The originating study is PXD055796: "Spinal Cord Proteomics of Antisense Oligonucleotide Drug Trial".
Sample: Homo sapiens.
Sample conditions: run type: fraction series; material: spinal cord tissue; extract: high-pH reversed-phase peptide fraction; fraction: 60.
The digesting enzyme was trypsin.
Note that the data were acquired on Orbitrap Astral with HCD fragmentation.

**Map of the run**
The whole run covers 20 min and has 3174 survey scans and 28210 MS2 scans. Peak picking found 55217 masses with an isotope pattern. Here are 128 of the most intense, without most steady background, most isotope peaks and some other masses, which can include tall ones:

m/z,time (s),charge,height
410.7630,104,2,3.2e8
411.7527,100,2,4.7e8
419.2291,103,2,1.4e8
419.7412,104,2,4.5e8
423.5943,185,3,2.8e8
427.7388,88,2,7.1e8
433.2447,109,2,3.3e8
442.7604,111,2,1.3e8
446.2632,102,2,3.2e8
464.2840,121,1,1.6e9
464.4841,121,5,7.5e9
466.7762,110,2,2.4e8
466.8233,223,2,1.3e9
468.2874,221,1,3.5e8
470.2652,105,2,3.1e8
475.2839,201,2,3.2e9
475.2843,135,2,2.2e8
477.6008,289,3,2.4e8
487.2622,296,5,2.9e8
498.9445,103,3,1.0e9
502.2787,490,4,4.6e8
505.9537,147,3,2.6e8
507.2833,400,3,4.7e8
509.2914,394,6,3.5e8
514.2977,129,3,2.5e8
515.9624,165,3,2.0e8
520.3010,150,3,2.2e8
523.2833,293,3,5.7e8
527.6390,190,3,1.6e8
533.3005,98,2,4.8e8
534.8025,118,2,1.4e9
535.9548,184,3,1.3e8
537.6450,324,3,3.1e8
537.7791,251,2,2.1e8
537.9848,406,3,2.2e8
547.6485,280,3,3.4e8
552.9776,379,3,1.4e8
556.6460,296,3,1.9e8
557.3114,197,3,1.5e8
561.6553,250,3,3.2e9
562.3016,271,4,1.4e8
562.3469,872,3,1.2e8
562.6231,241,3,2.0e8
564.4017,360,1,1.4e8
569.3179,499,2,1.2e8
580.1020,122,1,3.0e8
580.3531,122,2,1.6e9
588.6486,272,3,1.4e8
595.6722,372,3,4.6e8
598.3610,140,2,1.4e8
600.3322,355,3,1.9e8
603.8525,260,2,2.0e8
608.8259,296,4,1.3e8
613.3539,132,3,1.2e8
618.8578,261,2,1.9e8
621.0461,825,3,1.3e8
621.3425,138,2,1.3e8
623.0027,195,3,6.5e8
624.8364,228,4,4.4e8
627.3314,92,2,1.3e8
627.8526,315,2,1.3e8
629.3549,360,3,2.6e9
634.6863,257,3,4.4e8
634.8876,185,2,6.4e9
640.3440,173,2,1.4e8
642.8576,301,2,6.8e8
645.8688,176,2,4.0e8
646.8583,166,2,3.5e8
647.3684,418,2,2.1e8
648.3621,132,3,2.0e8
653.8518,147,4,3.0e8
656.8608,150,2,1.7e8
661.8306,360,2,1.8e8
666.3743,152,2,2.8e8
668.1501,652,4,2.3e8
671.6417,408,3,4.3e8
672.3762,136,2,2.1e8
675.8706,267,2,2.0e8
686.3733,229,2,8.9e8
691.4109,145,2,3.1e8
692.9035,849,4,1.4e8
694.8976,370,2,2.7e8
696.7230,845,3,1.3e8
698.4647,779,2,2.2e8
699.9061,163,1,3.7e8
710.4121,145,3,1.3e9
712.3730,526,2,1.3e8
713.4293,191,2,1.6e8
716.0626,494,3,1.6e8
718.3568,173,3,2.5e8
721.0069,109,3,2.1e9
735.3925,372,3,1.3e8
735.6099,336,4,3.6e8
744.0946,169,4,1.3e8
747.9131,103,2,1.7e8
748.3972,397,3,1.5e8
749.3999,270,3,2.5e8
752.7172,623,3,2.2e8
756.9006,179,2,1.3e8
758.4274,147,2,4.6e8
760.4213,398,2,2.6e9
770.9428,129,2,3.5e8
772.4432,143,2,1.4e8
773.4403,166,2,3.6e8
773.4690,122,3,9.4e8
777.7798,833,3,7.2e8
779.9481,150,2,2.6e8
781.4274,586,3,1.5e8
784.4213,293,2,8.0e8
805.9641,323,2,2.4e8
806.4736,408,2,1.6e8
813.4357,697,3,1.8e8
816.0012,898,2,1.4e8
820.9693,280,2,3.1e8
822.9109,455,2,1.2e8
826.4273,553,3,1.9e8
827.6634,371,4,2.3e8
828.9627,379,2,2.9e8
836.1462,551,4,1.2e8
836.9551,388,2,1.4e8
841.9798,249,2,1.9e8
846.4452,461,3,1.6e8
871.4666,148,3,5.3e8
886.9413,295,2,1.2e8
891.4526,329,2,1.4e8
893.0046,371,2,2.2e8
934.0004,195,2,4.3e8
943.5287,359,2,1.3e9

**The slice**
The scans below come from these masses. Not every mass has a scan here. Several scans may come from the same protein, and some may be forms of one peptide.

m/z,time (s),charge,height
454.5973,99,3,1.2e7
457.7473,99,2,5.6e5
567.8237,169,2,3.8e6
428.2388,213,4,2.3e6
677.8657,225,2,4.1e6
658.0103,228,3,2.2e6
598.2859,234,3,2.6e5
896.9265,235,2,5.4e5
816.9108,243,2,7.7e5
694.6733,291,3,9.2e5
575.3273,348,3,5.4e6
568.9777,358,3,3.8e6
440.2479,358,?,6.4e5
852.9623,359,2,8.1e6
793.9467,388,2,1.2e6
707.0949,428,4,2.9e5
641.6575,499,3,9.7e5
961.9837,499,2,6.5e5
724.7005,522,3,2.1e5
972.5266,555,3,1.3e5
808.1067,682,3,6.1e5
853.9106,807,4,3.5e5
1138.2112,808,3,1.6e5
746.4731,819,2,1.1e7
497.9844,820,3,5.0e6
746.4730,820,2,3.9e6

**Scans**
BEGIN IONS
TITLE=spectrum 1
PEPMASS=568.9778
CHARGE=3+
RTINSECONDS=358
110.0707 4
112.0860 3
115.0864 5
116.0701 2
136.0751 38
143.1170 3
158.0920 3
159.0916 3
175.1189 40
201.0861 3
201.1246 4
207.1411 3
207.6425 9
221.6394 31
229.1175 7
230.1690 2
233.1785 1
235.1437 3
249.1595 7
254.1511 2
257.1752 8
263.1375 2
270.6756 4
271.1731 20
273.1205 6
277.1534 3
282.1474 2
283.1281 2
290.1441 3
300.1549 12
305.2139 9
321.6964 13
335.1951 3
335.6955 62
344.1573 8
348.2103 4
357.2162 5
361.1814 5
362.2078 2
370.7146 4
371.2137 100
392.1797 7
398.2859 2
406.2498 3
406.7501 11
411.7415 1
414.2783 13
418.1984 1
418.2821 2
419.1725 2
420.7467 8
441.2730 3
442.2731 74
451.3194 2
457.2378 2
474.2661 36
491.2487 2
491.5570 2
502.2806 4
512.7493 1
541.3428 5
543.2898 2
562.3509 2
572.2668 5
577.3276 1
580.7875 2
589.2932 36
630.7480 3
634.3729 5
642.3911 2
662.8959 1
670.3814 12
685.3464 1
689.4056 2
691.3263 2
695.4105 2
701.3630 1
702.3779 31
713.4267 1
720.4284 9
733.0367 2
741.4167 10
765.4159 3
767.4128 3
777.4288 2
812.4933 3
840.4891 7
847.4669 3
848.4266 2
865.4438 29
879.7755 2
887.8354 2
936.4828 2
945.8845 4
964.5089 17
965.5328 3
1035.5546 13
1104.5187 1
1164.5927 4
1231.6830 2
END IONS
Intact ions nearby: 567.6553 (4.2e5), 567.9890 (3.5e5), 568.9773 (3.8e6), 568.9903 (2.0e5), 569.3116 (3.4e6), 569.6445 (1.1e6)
Annotated peaks: 175.1189 is y1; 290.1441 is y2; 361.1814 is y3; 474.2661 is y4; 589.2932 is y5; 702.3779 is y6; 865.4438 is y7; 964.5089 is y8; 1035.5546 is y9; 1164.5927 is y10; 442.2731 is b1; 221.6394 is b1^2+; 541.3428 is b2; 271.1731 is b2^2+; 670.3814 is b3; 335.6955 is b3^2+; 741.4167 is b4; 371.2137 is b4^2+; 840.4891 is b5; 420.7467 is b5^2+; 502.2806 is b6^2+; 1231.6830 is b8; 158.0920 is y1-NH3; 273.1205 is y2-NH3; 344.1573 is y3-NH3; 457.2378 is y4-NH3; 572.2668 is y5-NH3; 685.3464 is y6-NH3; 848.4266 is y7-NH3; 362.2078 is b4-H2O^2+; 411.7415 is b5-H2O^2+; 414.2783 is a1; 642.3911 is a3; 713.4267 is a4; 812.4933 is a5; 201.0861 is internal EA; 201.1246 is internal VE-CO; 229.1175 is internal VE; 235.1437 is internal VY-CO; 249.1595 is internal YI-CO; 263.1375 is internal VY; 277.1534 is internal YI; 300.1549 is internal VEA; 392.1797 is internal YID; 491.2487 is internal VYID; 110.0707 is Imm-H; 112.0860 is Imm-R-NH3; 136.0751 is Imm-Y; 305.2139 is tag ion
Putative peptide: [TMTpro]-HVEAVYIDIADR, secure
Protein: Phosphatidylinositol transfer protein alpha isoform (PITPNA, Q00169)

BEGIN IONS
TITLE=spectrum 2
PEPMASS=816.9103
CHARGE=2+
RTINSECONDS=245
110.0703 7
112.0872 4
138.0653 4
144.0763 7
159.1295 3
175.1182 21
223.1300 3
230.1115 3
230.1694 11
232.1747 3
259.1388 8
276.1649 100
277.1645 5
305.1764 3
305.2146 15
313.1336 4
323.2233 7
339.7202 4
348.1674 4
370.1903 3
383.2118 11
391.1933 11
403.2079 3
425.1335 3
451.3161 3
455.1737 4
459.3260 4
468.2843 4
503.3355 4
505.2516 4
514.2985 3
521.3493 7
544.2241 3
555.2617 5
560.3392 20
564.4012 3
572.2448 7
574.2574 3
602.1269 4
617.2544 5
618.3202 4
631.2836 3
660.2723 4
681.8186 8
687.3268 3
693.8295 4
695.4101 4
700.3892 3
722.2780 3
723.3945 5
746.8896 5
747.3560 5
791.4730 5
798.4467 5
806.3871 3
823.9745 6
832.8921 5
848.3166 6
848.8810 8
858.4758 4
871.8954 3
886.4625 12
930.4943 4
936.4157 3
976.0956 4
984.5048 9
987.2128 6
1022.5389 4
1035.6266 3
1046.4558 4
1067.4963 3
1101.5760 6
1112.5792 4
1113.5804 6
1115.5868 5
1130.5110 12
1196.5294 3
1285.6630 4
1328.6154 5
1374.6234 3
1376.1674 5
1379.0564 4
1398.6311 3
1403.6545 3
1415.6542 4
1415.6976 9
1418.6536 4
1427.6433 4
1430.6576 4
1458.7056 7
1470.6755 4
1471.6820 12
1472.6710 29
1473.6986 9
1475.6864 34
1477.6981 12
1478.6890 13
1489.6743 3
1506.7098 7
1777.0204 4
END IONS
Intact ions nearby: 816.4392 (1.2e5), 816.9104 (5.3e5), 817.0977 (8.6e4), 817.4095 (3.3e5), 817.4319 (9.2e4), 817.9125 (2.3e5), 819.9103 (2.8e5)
Annotated peaks: 175.1182 is y1; 276.1649 is y2; 391.1933 is y3; 747.3560 is y6; 1130.5110 is y9; 560.3392 is b3; 723.3945 is b4; 886.4625 is b5; 1113.5804 is b7; 1458.7056 is b10; 259.1388 is y2-NH3; 617.2544 is y5-NH3; 112.0872 is Imm-R-NH3; 305.2146 is tag ion
Putative peptide: [TMTpro]-PTGYYLNEDTR, secure
Protein: Fibrillin-1 (FBN1, P35555)

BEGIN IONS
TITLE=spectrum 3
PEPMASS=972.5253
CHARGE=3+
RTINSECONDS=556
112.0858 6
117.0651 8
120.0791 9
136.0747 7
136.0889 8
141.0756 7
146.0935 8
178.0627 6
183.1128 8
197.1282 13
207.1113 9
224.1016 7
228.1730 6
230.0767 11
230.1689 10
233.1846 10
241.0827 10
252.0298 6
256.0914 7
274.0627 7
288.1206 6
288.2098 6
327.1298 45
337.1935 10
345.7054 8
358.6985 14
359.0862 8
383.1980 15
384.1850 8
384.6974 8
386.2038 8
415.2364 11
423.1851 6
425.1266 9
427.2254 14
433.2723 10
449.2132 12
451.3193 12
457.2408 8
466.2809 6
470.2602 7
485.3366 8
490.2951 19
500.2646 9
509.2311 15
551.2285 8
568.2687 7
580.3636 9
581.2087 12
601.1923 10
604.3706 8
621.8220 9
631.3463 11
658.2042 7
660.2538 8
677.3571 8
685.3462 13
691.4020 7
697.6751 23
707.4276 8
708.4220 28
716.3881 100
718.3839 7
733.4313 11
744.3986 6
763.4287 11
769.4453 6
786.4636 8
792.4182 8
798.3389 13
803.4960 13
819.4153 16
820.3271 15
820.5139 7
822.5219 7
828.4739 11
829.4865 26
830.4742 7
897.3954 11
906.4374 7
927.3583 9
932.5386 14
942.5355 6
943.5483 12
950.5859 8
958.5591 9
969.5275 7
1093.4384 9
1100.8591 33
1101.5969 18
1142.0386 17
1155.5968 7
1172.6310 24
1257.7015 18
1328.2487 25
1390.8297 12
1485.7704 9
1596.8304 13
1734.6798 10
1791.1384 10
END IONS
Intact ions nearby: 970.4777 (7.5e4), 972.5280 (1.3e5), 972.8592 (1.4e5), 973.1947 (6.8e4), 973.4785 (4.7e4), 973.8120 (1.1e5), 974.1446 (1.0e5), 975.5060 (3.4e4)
Annotated peaks: 451.3193 is y1; 580.3636 is y2; 708.4220 is y3; 433.2723 is b2; 490.2951 is b3; 716.3881 is b5; 829.4865 is b6; 691.4020 is y3-NH3; 345.7054 is y3-H2O^2+; 803.4960 is y4-H2O; 932.5386 is y5-NH3; 466.2809 is y5-H2O^2+; 1485.7704 is y10-H2O; 327.1298 is internal NPN[Deamidated]; 470.2602 is internal DIQL; 112.0858 is Imm-R-NH3
Putative peptide: [TMTpro]-GAGPEIRDAIQNPN[Deamidated]DIQLQEK[TMTpro], outside chance; or [TMTpro]-GAGPEIRDAIQN[Deamidated]PNDIQLQEK[TMTpro], outside chance; or [TMTpro]-GAGPEIRDAIQ[Deamidated]NPNDIQLQEK[TMTpro], outside chance
Protein: CYFIP-related Rac1 interactor A (CYRIA, Q9H0Q0), if the peptide is right

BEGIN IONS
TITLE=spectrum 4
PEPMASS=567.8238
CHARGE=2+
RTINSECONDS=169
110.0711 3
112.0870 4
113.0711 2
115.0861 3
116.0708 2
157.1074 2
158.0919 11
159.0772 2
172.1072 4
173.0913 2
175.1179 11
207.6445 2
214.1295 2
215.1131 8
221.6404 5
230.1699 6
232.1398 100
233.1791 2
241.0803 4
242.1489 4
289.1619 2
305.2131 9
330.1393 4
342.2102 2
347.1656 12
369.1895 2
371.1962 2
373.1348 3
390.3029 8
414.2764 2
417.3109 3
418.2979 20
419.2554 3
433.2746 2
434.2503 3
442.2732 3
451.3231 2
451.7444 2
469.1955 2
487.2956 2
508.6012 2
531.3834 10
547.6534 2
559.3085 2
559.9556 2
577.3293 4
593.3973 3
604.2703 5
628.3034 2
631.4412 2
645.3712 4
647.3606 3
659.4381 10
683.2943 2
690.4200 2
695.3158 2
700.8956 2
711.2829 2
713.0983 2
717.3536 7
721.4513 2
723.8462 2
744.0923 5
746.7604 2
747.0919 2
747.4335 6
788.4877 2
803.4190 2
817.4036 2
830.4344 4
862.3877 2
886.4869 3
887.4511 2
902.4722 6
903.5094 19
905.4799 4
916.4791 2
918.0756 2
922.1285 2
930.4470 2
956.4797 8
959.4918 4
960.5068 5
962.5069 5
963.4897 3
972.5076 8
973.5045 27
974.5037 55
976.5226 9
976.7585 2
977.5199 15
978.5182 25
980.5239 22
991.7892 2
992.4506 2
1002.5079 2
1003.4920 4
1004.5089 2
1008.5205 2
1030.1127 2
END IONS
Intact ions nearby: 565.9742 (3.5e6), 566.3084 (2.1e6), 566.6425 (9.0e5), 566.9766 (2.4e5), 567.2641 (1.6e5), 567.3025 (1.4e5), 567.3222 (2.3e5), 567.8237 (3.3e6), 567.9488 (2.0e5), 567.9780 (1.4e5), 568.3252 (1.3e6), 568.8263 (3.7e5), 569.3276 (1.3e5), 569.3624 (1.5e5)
Annotated peaks: 175.1179 is y1; 232.1398 is y2; 347.1656 is y3; 604.2703 is y5; 717.3536 is y6; 418.2979 is b1; 531.3834 is b2; 659.4381 is b3; 788.4877 is b4; 903.5094 is b5; 157.1074 is y1-H2O; 158.0919 is y1-NH3; 214.1295 is y2-H2O; 215.1131 is y2-NH3; 330.1393 is y3-NH3; 886.4869 is b5-NH3; 390.3029 is a1; 631.4412 is a3; 559.3085 is parent-NH3^2+; 373.1348 is internal QED; 112.0870 is Imm-R-NH3; 305.2131 is tag ion
Putative peptide: [TMTpro]-ILQEDGR, secure
Protein: Fibrillin-1 (FBN1, P35555)

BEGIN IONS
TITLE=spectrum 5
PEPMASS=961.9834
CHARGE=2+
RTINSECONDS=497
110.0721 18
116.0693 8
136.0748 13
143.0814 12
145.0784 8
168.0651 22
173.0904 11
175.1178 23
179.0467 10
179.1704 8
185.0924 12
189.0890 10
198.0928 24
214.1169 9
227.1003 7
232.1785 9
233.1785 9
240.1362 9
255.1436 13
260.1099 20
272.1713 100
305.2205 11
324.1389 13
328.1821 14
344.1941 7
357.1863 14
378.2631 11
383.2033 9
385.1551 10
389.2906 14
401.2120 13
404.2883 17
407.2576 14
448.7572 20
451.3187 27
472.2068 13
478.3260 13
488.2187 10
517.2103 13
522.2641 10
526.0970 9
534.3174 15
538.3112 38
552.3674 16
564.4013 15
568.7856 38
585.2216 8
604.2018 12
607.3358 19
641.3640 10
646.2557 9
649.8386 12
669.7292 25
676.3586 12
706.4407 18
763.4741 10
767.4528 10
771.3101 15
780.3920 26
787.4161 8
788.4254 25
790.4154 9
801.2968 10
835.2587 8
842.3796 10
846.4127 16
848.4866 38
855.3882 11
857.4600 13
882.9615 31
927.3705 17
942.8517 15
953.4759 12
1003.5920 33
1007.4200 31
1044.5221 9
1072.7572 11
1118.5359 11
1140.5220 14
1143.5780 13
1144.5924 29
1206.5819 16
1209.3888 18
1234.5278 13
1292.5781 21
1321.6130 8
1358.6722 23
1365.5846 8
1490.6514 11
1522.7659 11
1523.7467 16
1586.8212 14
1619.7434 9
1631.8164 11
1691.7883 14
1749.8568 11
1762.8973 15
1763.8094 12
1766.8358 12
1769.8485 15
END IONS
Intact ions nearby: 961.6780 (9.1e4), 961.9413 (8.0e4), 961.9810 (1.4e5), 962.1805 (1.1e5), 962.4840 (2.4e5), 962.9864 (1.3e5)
Annotated peaks: 175.1178 is y1; 272.1713 is y2; 401.2120 is y3; 787.4161 is y6; 1143.5780 is y9; 780.3920 is b4; 1522.7659 is b10; 255.1436 is y2-NH3; 383.2033 is y3-H2O; 1118.5359 is b7-H2O; 378.2631 is a1; 953.4759 is parent-NH3^2+
Putative peptide: [TMTpro]-TC[Carbamidomethyl]VDINEC[Carbamidomethyl]LLEPR, probable
Protein: Fibrillin-1 (FBN1, P35555)

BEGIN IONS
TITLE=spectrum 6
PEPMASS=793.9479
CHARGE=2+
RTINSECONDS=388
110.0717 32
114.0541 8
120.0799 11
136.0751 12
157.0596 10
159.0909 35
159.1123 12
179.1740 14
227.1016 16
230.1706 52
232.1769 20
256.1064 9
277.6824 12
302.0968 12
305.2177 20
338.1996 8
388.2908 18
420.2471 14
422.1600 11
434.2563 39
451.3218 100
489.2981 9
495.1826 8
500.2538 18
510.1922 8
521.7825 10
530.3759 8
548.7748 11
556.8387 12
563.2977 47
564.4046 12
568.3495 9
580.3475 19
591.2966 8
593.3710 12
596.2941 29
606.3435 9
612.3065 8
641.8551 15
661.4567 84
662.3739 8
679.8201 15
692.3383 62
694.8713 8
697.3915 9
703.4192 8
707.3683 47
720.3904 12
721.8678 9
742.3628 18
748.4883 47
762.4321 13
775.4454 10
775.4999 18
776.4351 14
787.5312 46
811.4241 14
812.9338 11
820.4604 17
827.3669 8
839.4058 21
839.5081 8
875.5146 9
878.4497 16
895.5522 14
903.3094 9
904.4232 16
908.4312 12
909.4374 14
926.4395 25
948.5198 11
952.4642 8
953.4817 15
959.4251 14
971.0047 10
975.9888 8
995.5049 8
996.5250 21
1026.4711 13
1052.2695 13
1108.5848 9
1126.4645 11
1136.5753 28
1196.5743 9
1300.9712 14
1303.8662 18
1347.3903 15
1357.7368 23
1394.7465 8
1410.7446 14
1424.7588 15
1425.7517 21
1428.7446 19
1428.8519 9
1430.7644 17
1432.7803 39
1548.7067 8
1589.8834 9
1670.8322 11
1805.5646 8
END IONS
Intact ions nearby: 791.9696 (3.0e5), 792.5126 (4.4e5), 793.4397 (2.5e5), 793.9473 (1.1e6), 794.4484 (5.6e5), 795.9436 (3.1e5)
Annotated peaks: 451.3218 is y1; 564.4046 is y2; 661.4567 is y3; 748.4883 is y4; 895.5522 is y5; 434.2563 is b1; 563.2977 is b2; 692.3383 is b3; 839.4058 is b4; 926.4395 is b5; 1136.5753 is b7; 908.4312 is b5-H2O; 1108.5848 is a7; 120.0799 is Imm-F; 909.4374 is b5-H2O iso1
Putative peptide: [TMTpro]-EEEFSPLK[TMTpro], secure
Protein: UDP-N-acetylhexosamine pyrophosphorylase-like protein 1 (UAP1L1, Q3KQV9)

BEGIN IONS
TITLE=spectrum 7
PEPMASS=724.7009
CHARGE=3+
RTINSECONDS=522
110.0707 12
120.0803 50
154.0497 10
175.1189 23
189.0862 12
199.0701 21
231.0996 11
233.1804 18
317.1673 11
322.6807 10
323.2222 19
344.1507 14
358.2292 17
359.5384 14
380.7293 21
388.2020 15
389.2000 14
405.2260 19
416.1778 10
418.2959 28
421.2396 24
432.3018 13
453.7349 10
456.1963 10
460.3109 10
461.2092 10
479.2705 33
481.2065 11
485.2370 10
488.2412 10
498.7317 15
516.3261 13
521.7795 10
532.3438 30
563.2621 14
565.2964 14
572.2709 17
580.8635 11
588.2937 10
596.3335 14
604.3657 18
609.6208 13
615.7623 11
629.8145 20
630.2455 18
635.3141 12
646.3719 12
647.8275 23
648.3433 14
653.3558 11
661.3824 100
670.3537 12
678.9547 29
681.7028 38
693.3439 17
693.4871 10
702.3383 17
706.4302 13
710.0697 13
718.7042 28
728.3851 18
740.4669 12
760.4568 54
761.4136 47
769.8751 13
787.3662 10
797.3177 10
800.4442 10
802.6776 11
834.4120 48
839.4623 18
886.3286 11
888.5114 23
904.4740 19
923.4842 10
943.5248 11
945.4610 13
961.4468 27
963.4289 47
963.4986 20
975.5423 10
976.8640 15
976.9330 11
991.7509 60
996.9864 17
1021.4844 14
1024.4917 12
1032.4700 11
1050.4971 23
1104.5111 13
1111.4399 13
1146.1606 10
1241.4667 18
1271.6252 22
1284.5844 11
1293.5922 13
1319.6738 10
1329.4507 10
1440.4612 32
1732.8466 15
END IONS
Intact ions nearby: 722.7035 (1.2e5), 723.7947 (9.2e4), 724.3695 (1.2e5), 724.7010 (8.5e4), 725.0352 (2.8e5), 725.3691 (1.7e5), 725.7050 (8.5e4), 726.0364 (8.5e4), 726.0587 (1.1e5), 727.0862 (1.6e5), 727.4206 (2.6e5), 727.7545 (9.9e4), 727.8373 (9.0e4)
Annotated peaks: 175.1189 is y1; 405.2260 is y3; 635.3141 is y5; 834.4120 is y7; 1050.4971 is y9; 1284.5844 is y11; 418.2959 is b1; 532.3438 is b2; 661.3824 is b3; 760.4568 is b4; 888.5114 is b5; 975.5423 is b6; 388.2020 is y3-NH3; 1032.4700 is y9-H2O; 718.7042 is parent-H2O^3+; 416.1778 is internal SEAQ; 461.2092 is internal TEMV; 120.0803 is Imm-F
Putative peptide: [TMTpro]-LNEVQSFSEAQTEMVR, secure
Protein: Endosome-associated-trafficking regulator 1 (ENTR1, Q96C92)

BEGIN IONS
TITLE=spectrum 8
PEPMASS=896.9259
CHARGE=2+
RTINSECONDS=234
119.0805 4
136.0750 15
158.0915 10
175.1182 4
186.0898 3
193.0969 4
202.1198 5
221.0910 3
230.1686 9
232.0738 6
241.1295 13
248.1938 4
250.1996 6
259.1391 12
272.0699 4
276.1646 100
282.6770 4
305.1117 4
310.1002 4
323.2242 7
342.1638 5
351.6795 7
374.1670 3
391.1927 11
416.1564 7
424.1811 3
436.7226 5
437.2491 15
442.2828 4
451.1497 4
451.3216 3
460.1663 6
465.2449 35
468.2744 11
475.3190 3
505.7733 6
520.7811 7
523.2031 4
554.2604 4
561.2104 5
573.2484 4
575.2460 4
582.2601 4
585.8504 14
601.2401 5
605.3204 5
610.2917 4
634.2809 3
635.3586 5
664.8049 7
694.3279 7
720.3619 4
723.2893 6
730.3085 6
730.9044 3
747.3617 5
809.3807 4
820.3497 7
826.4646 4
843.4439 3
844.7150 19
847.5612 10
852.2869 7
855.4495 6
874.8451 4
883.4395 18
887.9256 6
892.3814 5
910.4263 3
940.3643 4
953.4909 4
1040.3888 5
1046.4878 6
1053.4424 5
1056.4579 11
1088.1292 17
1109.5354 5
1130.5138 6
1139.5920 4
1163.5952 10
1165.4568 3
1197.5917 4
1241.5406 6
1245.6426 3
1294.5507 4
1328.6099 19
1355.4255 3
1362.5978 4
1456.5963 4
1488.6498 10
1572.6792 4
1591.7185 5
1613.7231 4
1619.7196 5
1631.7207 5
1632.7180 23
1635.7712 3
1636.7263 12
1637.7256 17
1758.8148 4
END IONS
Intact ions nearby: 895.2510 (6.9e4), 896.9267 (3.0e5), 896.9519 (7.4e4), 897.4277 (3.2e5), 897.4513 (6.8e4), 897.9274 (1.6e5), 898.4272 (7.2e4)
Against scan 2, this peptide measures about 160.03 Da heavier. Shared peaks include scan 2's y1, y2, y3, y6 and y9. Shifted by that mass: that scan's b3 to 720.3619 (b4 here), b4 to 883.4395 (b5 here), b5 to 1046.4878 (b6 here).
Annotated peaks: 175.1182 is y1; 276.1646 is y2; 391.1927 is y3; 634.2809 is y5; 747.3617 is y6; 910.4263 is y7; 1130.5138 is y9; 1328.6099 is y11; 664.8049 is y11^2+; 465.2449 is b1; 720.3619 is b4; 883.4395 is b5; 1046.4878 is b6; 158.0915 is y1-NH3; 259.1391 is y2-NH3; 374.1670 is y3-NH3; 1056.4579 is y8-NH3; 437.2491 is a1; 635.3586 is a3; 887.9256 is parent-H2O^2+; 460.1663 is internal NEDT; 554.2604 is internal YYLN; 136.0750 is Imm-Y
Putative peptide: [TMTpro]-C[Carbamidomethyl]PTGYYLNEDTR, secure
Protein: Fibrillin-1 (FBN1, P35555)

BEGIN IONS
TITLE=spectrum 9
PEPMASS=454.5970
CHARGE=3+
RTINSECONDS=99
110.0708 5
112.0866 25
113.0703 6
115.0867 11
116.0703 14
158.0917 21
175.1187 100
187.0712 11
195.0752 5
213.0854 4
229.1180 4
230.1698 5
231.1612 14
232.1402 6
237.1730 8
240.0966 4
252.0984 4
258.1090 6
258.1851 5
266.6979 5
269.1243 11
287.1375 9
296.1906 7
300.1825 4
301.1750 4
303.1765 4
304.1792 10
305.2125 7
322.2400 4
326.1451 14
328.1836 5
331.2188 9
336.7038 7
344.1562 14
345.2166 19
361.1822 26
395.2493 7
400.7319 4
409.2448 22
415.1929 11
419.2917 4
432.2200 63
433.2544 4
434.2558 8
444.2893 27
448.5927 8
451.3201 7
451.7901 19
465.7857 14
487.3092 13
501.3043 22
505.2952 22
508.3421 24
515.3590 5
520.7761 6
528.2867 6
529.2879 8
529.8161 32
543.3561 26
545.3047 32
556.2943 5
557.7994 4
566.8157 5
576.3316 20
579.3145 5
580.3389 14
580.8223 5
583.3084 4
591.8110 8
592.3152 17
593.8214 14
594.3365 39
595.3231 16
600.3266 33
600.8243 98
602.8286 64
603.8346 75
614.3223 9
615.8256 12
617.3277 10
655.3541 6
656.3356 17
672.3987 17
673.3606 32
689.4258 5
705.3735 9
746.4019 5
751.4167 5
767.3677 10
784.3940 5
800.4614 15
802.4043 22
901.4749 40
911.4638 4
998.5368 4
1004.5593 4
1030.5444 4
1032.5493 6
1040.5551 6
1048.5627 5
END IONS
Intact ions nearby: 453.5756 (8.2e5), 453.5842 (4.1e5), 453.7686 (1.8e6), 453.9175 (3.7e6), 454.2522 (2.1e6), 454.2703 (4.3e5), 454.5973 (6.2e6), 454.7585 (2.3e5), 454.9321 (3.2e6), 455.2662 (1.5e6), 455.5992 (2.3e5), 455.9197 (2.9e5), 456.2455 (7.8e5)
Annotated peaks: 175.1187 is y1; 361.1822 is y3; 432.2200 is y4; 545.3047 is y5; 673.3606 is y6; 802.4043 is y7; 901.4749 is y8; 231.1612 is b1^2+; 689.4258 is b3; 345.2166 is b3^2+; 409.2448 is b4^2+; 465.7857 is b5^2+; 501.3043 is b6^2+; 529.8161 is b7^2+; 594.3365 is b8^2+; 158.0917 is y1-NH3; 287.1375 is y2-NH3; 344.1562 is y3-NH3; 415.1929 is y4-NH3; 655.3541 is y6-H2O; 656.3356 is y6-NH3; 784.3940 is y7-H2O; 543.3561 is b2-NH3; 672.3987 is b3-NH3; 336.7038 is b3-NH3^2+; 800.4614 is b4-NH3; 400.7319 is b4-NH3^2+; 448.5927 is parent-H2O^3+; 187.0712 is internal GE; 229.1180 is internal VE; 240.0966 is internal EQ-H2O; 258.1090 is internal EQ; 112.0866 is Imm-R-NH3; 305.2125 is tag ion
Putative peptide: [TMTpro]-RVEQLAGER, secure
Protein: UDP-N-acetylhexosamine pyrophosphorylase-like protein 1 (UAP1L1, Q3KQV9)

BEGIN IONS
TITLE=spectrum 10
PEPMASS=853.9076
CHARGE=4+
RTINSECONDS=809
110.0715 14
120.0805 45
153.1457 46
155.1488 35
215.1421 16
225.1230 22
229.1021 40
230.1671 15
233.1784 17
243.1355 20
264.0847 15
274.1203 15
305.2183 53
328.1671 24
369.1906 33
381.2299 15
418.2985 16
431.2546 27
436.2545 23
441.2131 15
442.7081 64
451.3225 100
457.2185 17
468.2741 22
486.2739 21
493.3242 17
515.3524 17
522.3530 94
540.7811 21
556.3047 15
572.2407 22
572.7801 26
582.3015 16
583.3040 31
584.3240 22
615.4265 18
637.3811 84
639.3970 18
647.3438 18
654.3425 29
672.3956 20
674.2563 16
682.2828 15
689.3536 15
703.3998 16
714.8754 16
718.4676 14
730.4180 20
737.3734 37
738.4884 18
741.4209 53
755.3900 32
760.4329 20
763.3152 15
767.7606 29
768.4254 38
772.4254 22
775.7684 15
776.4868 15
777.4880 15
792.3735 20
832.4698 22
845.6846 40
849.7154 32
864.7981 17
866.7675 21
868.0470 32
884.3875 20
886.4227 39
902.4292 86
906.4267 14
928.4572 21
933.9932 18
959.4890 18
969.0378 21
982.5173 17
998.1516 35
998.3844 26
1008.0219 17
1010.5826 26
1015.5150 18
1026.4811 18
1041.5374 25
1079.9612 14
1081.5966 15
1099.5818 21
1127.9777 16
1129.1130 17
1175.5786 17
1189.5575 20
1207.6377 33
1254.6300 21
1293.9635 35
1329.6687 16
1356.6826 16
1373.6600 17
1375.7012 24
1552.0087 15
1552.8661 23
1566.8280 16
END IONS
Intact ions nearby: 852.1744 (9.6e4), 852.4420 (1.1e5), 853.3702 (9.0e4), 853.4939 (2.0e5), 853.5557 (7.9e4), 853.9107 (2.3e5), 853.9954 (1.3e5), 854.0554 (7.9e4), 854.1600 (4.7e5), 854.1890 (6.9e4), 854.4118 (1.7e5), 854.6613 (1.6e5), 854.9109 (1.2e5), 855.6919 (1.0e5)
Annotated peaks: 451.3225 is y1; 522.3530 is y2; 637.3811 is y3; 768.4254 is y4; 928.4572 is y5; 1041.5374 is y6; 468.2741 is b1; 583.3040 is b2; 654.3425 is b3; 755.3900 is b4; 902.4292 is b5; 1015.5150 is b6; 737.3734 is b4-H2O; 328.1671 is internal PMV; 572.2407 is internal PMVED
Putative peptide: [TMTpro]-YDATM[Oxidation]IEINPMVEDSDGAVLC[Carbamidomethyl]MDAK[TMTpro], secure
Protein: Succinate--CoA ligase [ADP-forming] subunit beta, mitochondrial (SUCLA2, Q9P2R7)

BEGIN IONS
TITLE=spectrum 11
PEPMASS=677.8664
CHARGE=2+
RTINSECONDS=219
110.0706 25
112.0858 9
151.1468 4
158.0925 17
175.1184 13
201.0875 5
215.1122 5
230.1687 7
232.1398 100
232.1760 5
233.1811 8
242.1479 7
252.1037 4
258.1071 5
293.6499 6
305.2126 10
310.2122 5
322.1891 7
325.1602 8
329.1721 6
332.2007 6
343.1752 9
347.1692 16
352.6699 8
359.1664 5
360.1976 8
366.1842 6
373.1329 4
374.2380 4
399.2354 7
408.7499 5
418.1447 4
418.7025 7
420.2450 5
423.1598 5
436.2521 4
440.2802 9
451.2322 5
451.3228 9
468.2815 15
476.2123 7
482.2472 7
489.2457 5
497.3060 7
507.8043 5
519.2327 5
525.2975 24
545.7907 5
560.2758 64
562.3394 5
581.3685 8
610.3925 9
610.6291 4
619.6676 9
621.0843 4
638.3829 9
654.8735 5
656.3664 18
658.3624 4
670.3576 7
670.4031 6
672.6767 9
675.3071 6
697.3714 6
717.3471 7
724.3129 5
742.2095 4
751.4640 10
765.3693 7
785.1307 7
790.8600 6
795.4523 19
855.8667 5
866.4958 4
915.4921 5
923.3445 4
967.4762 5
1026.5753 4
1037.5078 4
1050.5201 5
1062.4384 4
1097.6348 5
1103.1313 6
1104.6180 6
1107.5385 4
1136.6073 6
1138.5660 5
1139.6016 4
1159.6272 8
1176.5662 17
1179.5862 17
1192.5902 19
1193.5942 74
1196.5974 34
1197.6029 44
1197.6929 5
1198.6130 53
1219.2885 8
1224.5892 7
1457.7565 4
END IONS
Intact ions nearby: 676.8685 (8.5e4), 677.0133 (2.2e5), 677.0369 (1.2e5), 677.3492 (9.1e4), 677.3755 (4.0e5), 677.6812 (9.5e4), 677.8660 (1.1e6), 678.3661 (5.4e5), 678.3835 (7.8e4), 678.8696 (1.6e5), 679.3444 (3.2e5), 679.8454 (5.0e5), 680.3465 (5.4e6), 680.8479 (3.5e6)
Compared with scan 4, the neutral mass is about 220.09 Da heavier. The peaks in common include scan 4's y1, y2, y3 and y6. Moved by the same mass: scan 4's b1 to 638.3829 (b3 here), b2 to 751.4640 (b4 here).
Annotated peaks: 175.1184 is y1; 232.1398 is y2; 347.1692 is y3; 476.2123 is y4; 717.3471 is y6; 525.2975 is b2; 638.3829 is b3; 751.4640 is b4; 158.0925 is y1-NH3; 215.1122 is y2-NH3; 497.3060 is a2; 610.3925 is a3; 373.1329 is internal QED; 112.0858 is Imm-R-NH3; 305.2126 is tag ion
Putative peptide: [TMTpro]-GYILQEDGR, secure
Protein: Fibrillin-1 (FBN1, P35555)

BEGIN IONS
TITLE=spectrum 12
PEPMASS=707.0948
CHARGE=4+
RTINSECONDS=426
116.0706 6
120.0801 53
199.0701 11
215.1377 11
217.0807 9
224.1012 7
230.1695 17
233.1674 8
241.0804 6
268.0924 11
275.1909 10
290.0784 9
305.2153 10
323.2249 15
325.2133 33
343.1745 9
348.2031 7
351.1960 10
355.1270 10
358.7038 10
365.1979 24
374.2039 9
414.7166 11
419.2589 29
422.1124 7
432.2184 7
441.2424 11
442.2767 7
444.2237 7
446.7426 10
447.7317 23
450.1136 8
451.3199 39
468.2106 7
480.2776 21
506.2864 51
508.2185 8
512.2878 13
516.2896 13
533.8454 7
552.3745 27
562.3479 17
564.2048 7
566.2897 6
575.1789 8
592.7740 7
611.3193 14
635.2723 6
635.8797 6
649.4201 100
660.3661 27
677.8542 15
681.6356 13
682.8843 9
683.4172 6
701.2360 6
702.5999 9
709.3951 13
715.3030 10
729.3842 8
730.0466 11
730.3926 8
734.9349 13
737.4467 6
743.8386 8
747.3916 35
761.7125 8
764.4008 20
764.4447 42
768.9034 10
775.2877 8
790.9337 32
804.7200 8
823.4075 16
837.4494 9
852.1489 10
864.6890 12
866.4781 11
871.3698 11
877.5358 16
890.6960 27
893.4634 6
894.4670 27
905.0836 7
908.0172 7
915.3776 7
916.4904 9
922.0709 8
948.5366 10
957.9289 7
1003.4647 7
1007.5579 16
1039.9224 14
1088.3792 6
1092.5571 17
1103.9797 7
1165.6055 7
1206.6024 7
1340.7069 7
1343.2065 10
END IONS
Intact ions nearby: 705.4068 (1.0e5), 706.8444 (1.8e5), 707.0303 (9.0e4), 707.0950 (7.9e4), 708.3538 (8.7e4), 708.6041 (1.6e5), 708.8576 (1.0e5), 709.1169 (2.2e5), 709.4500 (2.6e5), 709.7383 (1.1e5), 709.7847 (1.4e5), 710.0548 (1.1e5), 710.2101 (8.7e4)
Annotated peaks: 451.3199 is y1; 552.3745 is y2; 649.4201 is y3; 325.2133 is y3^2+; 764.4447 is y4; 877.5358 is y5; 419.2589 is b1; 506.2864 is b2; 660.3661 is b4; 747.3916 is b5; 894.4670 is b6; 1007.5579 is b7; 729.3842 is b5-H2O; 702.5999 is parent-NH3^4+; 450.1136 is internal C[Carbamidomethyl]EC[Carbamidomethyl]; 120.0801 is Imm-F; 305.2153 is tag ion; 730.3926 is b5-H2O iso1
Putative peptide: [TMTpro]-NSPGSFIC[Carbamidomethyl]EC[Carbamidomethyl]SSESTLDPTK[TMTpro] with an M+1 precursor, secure
Protein: Fibrillin-1 (FBN1, P35555)

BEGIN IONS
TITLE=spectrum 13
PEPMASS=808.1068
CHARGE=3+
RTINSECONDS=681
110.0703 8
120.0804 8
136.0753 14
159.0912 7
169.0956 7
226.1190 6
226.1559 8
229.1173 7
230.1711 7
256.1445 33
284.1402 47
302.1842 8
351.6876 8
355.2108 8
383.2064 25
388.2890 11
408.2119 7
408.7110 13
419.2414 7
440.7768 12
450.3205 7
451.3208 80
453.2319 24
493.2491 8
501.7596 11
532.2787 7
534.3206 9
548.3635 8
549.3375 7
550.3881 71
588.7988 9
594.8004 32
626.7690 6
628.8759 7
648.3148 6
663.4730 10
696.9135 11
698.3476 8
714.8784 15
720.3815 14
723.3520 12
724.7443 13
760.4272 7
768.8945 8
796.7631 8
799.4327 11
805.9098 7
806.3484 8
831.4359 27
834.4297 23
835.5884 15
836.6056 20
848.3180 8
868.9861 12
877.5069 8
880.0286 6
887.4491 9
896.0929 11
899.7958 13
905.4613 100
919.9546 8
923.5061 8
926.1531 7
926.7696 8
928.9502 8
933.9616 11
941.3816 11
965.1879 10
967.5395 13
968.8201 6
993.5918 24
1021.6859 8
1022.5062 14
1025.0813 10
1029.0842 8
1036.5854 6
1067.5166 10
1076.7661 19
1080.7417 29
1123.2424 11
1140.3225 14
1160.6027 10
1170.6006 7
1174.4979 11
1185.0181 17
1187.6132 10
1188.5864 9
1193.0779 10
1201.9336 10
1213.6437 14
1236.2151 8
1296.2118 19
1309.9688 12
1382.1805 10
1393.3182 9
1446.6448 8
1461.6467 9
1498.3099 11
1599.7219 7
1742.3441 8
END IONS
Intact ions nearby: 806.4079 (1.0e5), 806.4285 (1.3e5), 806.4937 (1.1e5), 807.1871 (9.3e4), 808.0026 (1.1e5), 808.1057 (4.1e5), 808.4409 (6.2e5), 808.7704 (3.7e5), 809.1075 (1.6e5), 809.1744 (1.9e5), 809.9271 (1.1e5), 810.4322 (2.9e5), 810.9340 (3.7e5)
Annotated peaks: 451.3208 is y1; 550.3881 is y2; 663.4730 is y3; 1036.5854 is y6; 534.3206 is b3; 720.3815 is b5; 834.4297 is b6; 905.4613 is b7; 1188.5864 is b9; 887.4491 is b7-H2O; 1170.6006 is b9-H2O; 1160.6027 is a9; 383.2064 is internal PWV; 159.0912 is Imm-W
Putative peptide: [TMTpro]-AGTGENAPWVVEDELVK[TMTpro], secure
Protein: Tyrosine-protein kinase BAZ1B (BAZ1B, Q9UIG0)

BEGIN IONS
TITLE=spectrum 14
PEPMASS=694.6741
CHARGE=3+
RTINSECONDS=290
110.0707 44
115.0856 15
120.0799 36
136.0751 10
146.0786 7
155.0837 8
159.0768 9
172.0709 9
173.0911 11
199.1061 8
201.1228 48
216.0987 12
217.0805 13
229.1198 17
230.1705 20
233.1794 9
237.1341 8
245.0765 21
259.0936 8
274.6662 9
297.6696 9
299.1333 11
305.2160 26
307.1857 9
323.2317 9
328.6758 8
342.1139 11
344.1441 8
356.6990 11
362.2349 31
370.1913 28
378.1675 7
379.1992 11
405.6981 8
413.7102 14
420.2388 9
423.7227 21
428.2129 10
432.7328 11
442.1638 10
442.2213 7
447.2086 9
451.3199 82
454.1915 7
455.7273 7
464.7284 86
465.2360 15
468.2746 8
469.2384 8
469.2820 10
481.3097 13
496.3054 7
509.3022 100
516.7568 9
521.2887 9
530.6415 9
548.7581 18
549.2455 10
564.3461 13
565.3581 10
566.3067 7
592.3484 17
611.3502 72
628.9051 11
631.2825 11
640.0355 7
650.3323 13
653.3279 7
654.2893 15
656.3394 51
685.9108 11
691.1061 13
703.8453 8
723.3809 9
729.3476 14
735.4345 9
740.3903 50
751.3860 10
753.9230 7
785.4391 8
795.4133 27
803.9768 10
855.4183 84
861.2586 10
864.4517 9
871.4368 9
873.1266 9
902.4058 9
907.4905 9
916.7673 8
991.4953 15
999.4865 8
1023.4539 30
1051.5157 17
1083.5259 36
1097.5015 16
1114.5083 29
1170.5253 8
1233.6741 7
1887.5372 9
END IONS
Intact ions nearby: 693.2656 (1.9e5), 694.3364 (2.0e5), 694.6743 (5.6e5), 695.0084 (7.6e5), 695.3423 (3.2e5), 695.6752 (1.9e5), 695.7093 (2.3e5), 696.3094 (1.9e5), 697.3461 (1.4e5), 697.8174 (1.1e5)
Annotated peaks: 451.3199 is y1; 611.3502 is y2; 740.3903 is y3; 855.4183 is y4; 428.2129 is y4^2+; 1083.5259 is y6; 362.2349 is b1; 509.3022 is b2; 656.3394 is b3; 871.4368 is b5; 999.4865 is b7; 1114.5083 is b8; 864.4517 is b6-CH4SO; 481.3097 is a2; 344.1441 is internal DID; 120.0799 is Imm-F; 305.2160 is tag ion
Putative peptide: [TMTpro]-GFM[Oxidation]TNGADIDEC[Carbamidomethyl]K[TMTpro], secure
Protein: Fibrillin-1 (FBN1, P35555)

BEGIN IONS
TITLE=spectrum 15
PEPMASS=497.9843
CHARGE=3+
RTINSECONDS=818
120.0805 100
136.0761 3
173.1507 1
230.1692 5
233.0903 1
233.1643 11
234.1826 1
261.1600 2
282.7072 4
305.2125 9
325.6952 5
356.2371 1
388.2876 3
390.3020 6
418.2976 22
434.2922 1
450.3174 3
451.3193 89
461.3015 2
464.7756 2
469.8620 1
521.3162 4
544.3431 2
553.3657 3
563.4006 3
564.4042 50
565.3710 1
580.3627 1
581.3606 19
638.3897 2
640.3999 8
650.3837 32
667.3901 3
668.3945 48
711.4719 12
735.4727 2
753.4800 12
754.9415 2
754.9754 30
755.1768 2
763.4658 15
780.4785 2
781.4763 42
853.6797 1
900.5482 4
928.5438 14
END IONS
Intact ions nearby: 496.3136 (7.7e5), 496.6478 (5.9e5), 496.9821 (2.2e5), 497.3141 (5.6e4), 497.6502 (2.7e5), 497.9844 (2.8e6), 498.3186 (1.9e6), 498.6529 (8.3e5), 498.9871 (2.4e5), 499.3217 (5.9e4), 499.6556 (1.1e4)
Annotated peaks: 451.3193 is y1; 564.4042 is y2; 282.7072 is y2^2+; 711.4719 is y3; 356.2371 is y3^2+; 418.2976 is b1; 581.3606 is b2; 668.3945 is b3; 781.4763 is b4; 928.5438 is b5; 434.2922 is y1-NH3; 650.3837 is b3-H2O; 763.4658 is b4-H2O; 390.3020 is a1; 553.3657 is a2; 640.3999 is a3; 753.4800 is a4; 900.5482 is a5; 233.1643 is internal LF-CO; 261.1600 is internal LF; 120.0805 is Imm-F; 136.0761 is Imm-Y; 305.2125 is tag ion
Putative peptide: [TMTpro]-LYSLFLK[TMTpro], probable; or [TMTpro]-LYSIFIK[TMTpro], outside chance
Protein: Succinate--CoA ligase [ADP-forming] subunit beta, mitochondrial (SUCLA2, Q9P2R7) (or a close relative)

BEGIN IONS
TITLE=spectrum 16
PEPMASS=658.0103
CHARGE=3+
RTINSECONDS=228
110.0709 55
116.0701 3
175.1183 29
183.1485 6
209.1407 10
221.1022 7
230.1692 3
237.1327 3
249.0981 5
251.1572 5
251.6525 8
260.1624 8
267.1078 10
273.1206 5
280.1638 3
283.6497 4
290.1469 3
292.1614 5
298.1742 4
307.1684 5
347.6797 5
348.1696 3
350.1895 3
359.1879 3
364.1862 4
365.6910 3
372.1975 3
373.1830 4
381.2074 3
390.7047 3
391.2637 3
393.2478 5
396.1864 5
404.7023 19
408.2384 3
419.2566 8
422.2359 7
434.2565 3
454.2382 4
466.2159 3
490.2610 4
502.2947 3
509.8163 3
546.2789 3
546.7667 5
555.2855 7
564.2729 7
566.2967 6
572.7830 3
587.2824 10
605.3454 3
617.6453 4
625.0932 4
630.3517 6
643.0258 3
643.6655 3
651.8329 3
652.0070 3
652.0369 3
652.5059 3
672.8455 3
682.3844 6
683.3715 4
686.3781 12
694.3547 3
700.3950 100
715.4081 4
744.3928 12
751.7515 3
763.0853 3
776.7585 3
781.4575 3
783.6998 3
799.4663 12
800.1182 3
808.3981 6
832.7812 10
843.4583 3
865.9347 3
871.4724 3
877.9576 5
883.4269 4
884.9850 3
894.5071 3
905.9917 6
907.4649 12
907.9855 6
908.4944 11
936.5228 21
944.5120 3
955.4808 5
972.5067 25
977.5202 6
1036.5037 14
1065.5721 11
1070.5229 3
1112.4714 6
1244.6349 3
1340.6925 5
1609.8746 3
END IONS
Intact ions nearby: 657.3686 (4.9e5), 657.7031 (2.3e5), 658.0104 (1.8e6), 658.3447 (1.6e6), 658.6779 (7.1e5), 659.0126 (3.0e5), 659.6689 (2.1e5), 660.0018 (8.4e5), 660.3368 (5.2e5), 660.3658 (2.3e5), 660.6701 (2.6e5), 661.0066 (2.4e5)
Annotated peaks: 175.1183 is y1; 290.1469 is y2; 490.2610 is y4; 700.3950 is y6; 799.4663 is y7; 936.5228 is y8; 1065.5721 is y9; 419.2566 is b1; 566.2967 is b2; 694.3547 is b3; 808.3981 is b4; 907.4649 is b5; 1036.5037 is b6; 587.2824 is b7^2+; 273.1206 is y2-NH3; 682.3844 is y6-H2O; 683.3715 is y6-NH3; 781.4575 is y7-H2O; 502.2947 is b2-CH4SO; 630.3517 is b3-CH4SO; 744.3928 is b4-CH4SO; 843.4583 is b5-CH4SO; 972.5067 is b6-CH4SO; 391.2637 is a1; 652.0070 is parent-H2O^3+; 209.1407 is internal HV-CO; 237.1327 is internal HV; 249.0981 is internal EH-H2O; 267.1078 is internal EH; 280.1638 is internal PLS-H2O; 298.1742 is internal PLS; 110.0709 is Imm-H
Putative peptide: [TMTpro]-NM[Oxidation]QNVEHVPLSLDR, secure
Protein: Proteasome subunit beta type-1 (PSMB1, P20618)

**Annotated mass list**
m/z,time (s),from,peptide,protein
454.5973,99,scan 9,[TMTpro]-RVEQLAGER,UAP1L1
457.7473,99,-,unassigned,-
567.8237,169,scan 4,[TMTpro]-ILQEDGR,FBN1
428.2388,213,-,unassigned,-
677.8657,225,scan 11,[TMTpro]-GYILQEDGR,FBN1
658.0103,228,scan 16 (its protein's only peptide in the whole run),[TMTpro]-NM[Oxidation]QNVEHVPLSLDR,PSMB1 (rests on one peptide)
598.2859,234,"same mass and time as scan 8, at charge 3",[TMTpro]-C[Carbamidomethyl]PTGYYLNEDTR,FBN1
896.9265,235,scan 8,[TMTpro]-C[Carbamidomethyl]PTGYYLNEDTR,FBN1
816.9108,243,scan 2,[TMTpro]-PTGYYLNEDTR,FBN1
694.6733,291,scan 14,[TMTpro]-GFM[Oxidation]TNGADIDEC[Carbamidomethyl]K[TMTpro],FBN1
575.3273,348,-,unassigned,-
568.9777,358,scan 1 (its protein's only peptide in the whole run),[TMTpro]-HVEAVYIDIADR,PITPNA (rests on one peptide)
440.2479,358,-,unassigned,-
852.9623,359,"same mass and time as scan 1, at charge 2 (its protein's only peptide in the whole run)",[TMTpro]-HVEAVYIDIADR,PITPNA (rests on one peptide)
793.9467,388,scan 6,[TMTpro]-EEEFSPLK[TMTpro],UAP1L1
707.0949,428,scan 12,[TMTpro]-NSPGSFIC[Carbamidomethyl]EC[Carbamidomethyl]SSESTLDPTK[TMTpro] with an M+1 precursor,FBN1
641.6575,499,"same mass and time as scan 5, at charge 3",[TMTpro]-TC[Carbamidomethyl]VDINEC[Carbamidomethyl]LLEPR,FBN1
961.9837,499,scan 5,[TMTpro]-TC[Carbamidomethyl]VDINEC[Carbamidomethyl]LLEPR,FBN1
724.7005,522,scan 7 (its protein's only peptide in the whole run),[TMTpro]-LNEVQSFSEAQTEMVR,ENTR1 (rests on one peptide)
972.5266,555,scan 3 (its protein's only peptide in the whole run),[TMTpro]-GAGPEIRDAIQNPN[Deamidated]DIQLQEK[TMTpro] (only a guess),"CYRIA, if the peptide is right (rests on one peptide)"
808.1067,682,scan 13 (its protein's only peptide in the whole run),[TMTpro]-AGTGENAPWVVEDELVK[TMTpro],BAZ1B (rests on one peptide)
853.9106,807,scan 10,[TMTpro]-YDATM[Oxidation]IEINPMVEDSDGAVLC[Carbamidomethyl]MDAK[TMTpro],SUCLA2
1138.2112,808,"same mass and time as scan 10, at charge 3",[TMTpro]-YDATM[Oxidation]IEINPMVEDSDGAVLC[Carbamidomethyl]MDAK[TMTpro],SUCLA2
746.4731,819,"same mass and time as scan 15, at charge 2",[TMTpro]-LYSLFLK[TMTpro],SUCLA2 (or a close relative)
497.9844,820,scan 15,[TMTpro]-LYSLFLK[TMTpro],SUCLA2 (or a close relative)
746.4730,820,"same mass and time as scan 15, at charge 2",[TMTpro]-LYSLFLK[TMTpro],SUCLA2 (or a close relative)

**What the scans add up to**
- Scans 2, 4, 5, 8, 11, 12 and 14: 7 peptides of Fibrillin-1 (FBN1, P35555). These scans cover residues 823-842, 1633-1644, 1970-1982, 2395-2407 and 2473-2481 of its 2871 residues.
- Scans 6 and 9: 2 peptides of UDP-N-acetylhexosamine pyrophosphorylase-like protein 1 (UAP1L1, Q3KQV9). These scans cover residues 148-156 and 403-410 of its 507 residues.
- Scans 10 and 15: 2 peptides of Succinate--CoA ligase [ADP-forming] subunit beta, mitochondrial (SUCLA2, Q9P2R7). These scans cover residues 243-274 of its 463 residues. 1 of the peptides could also come from a close relative.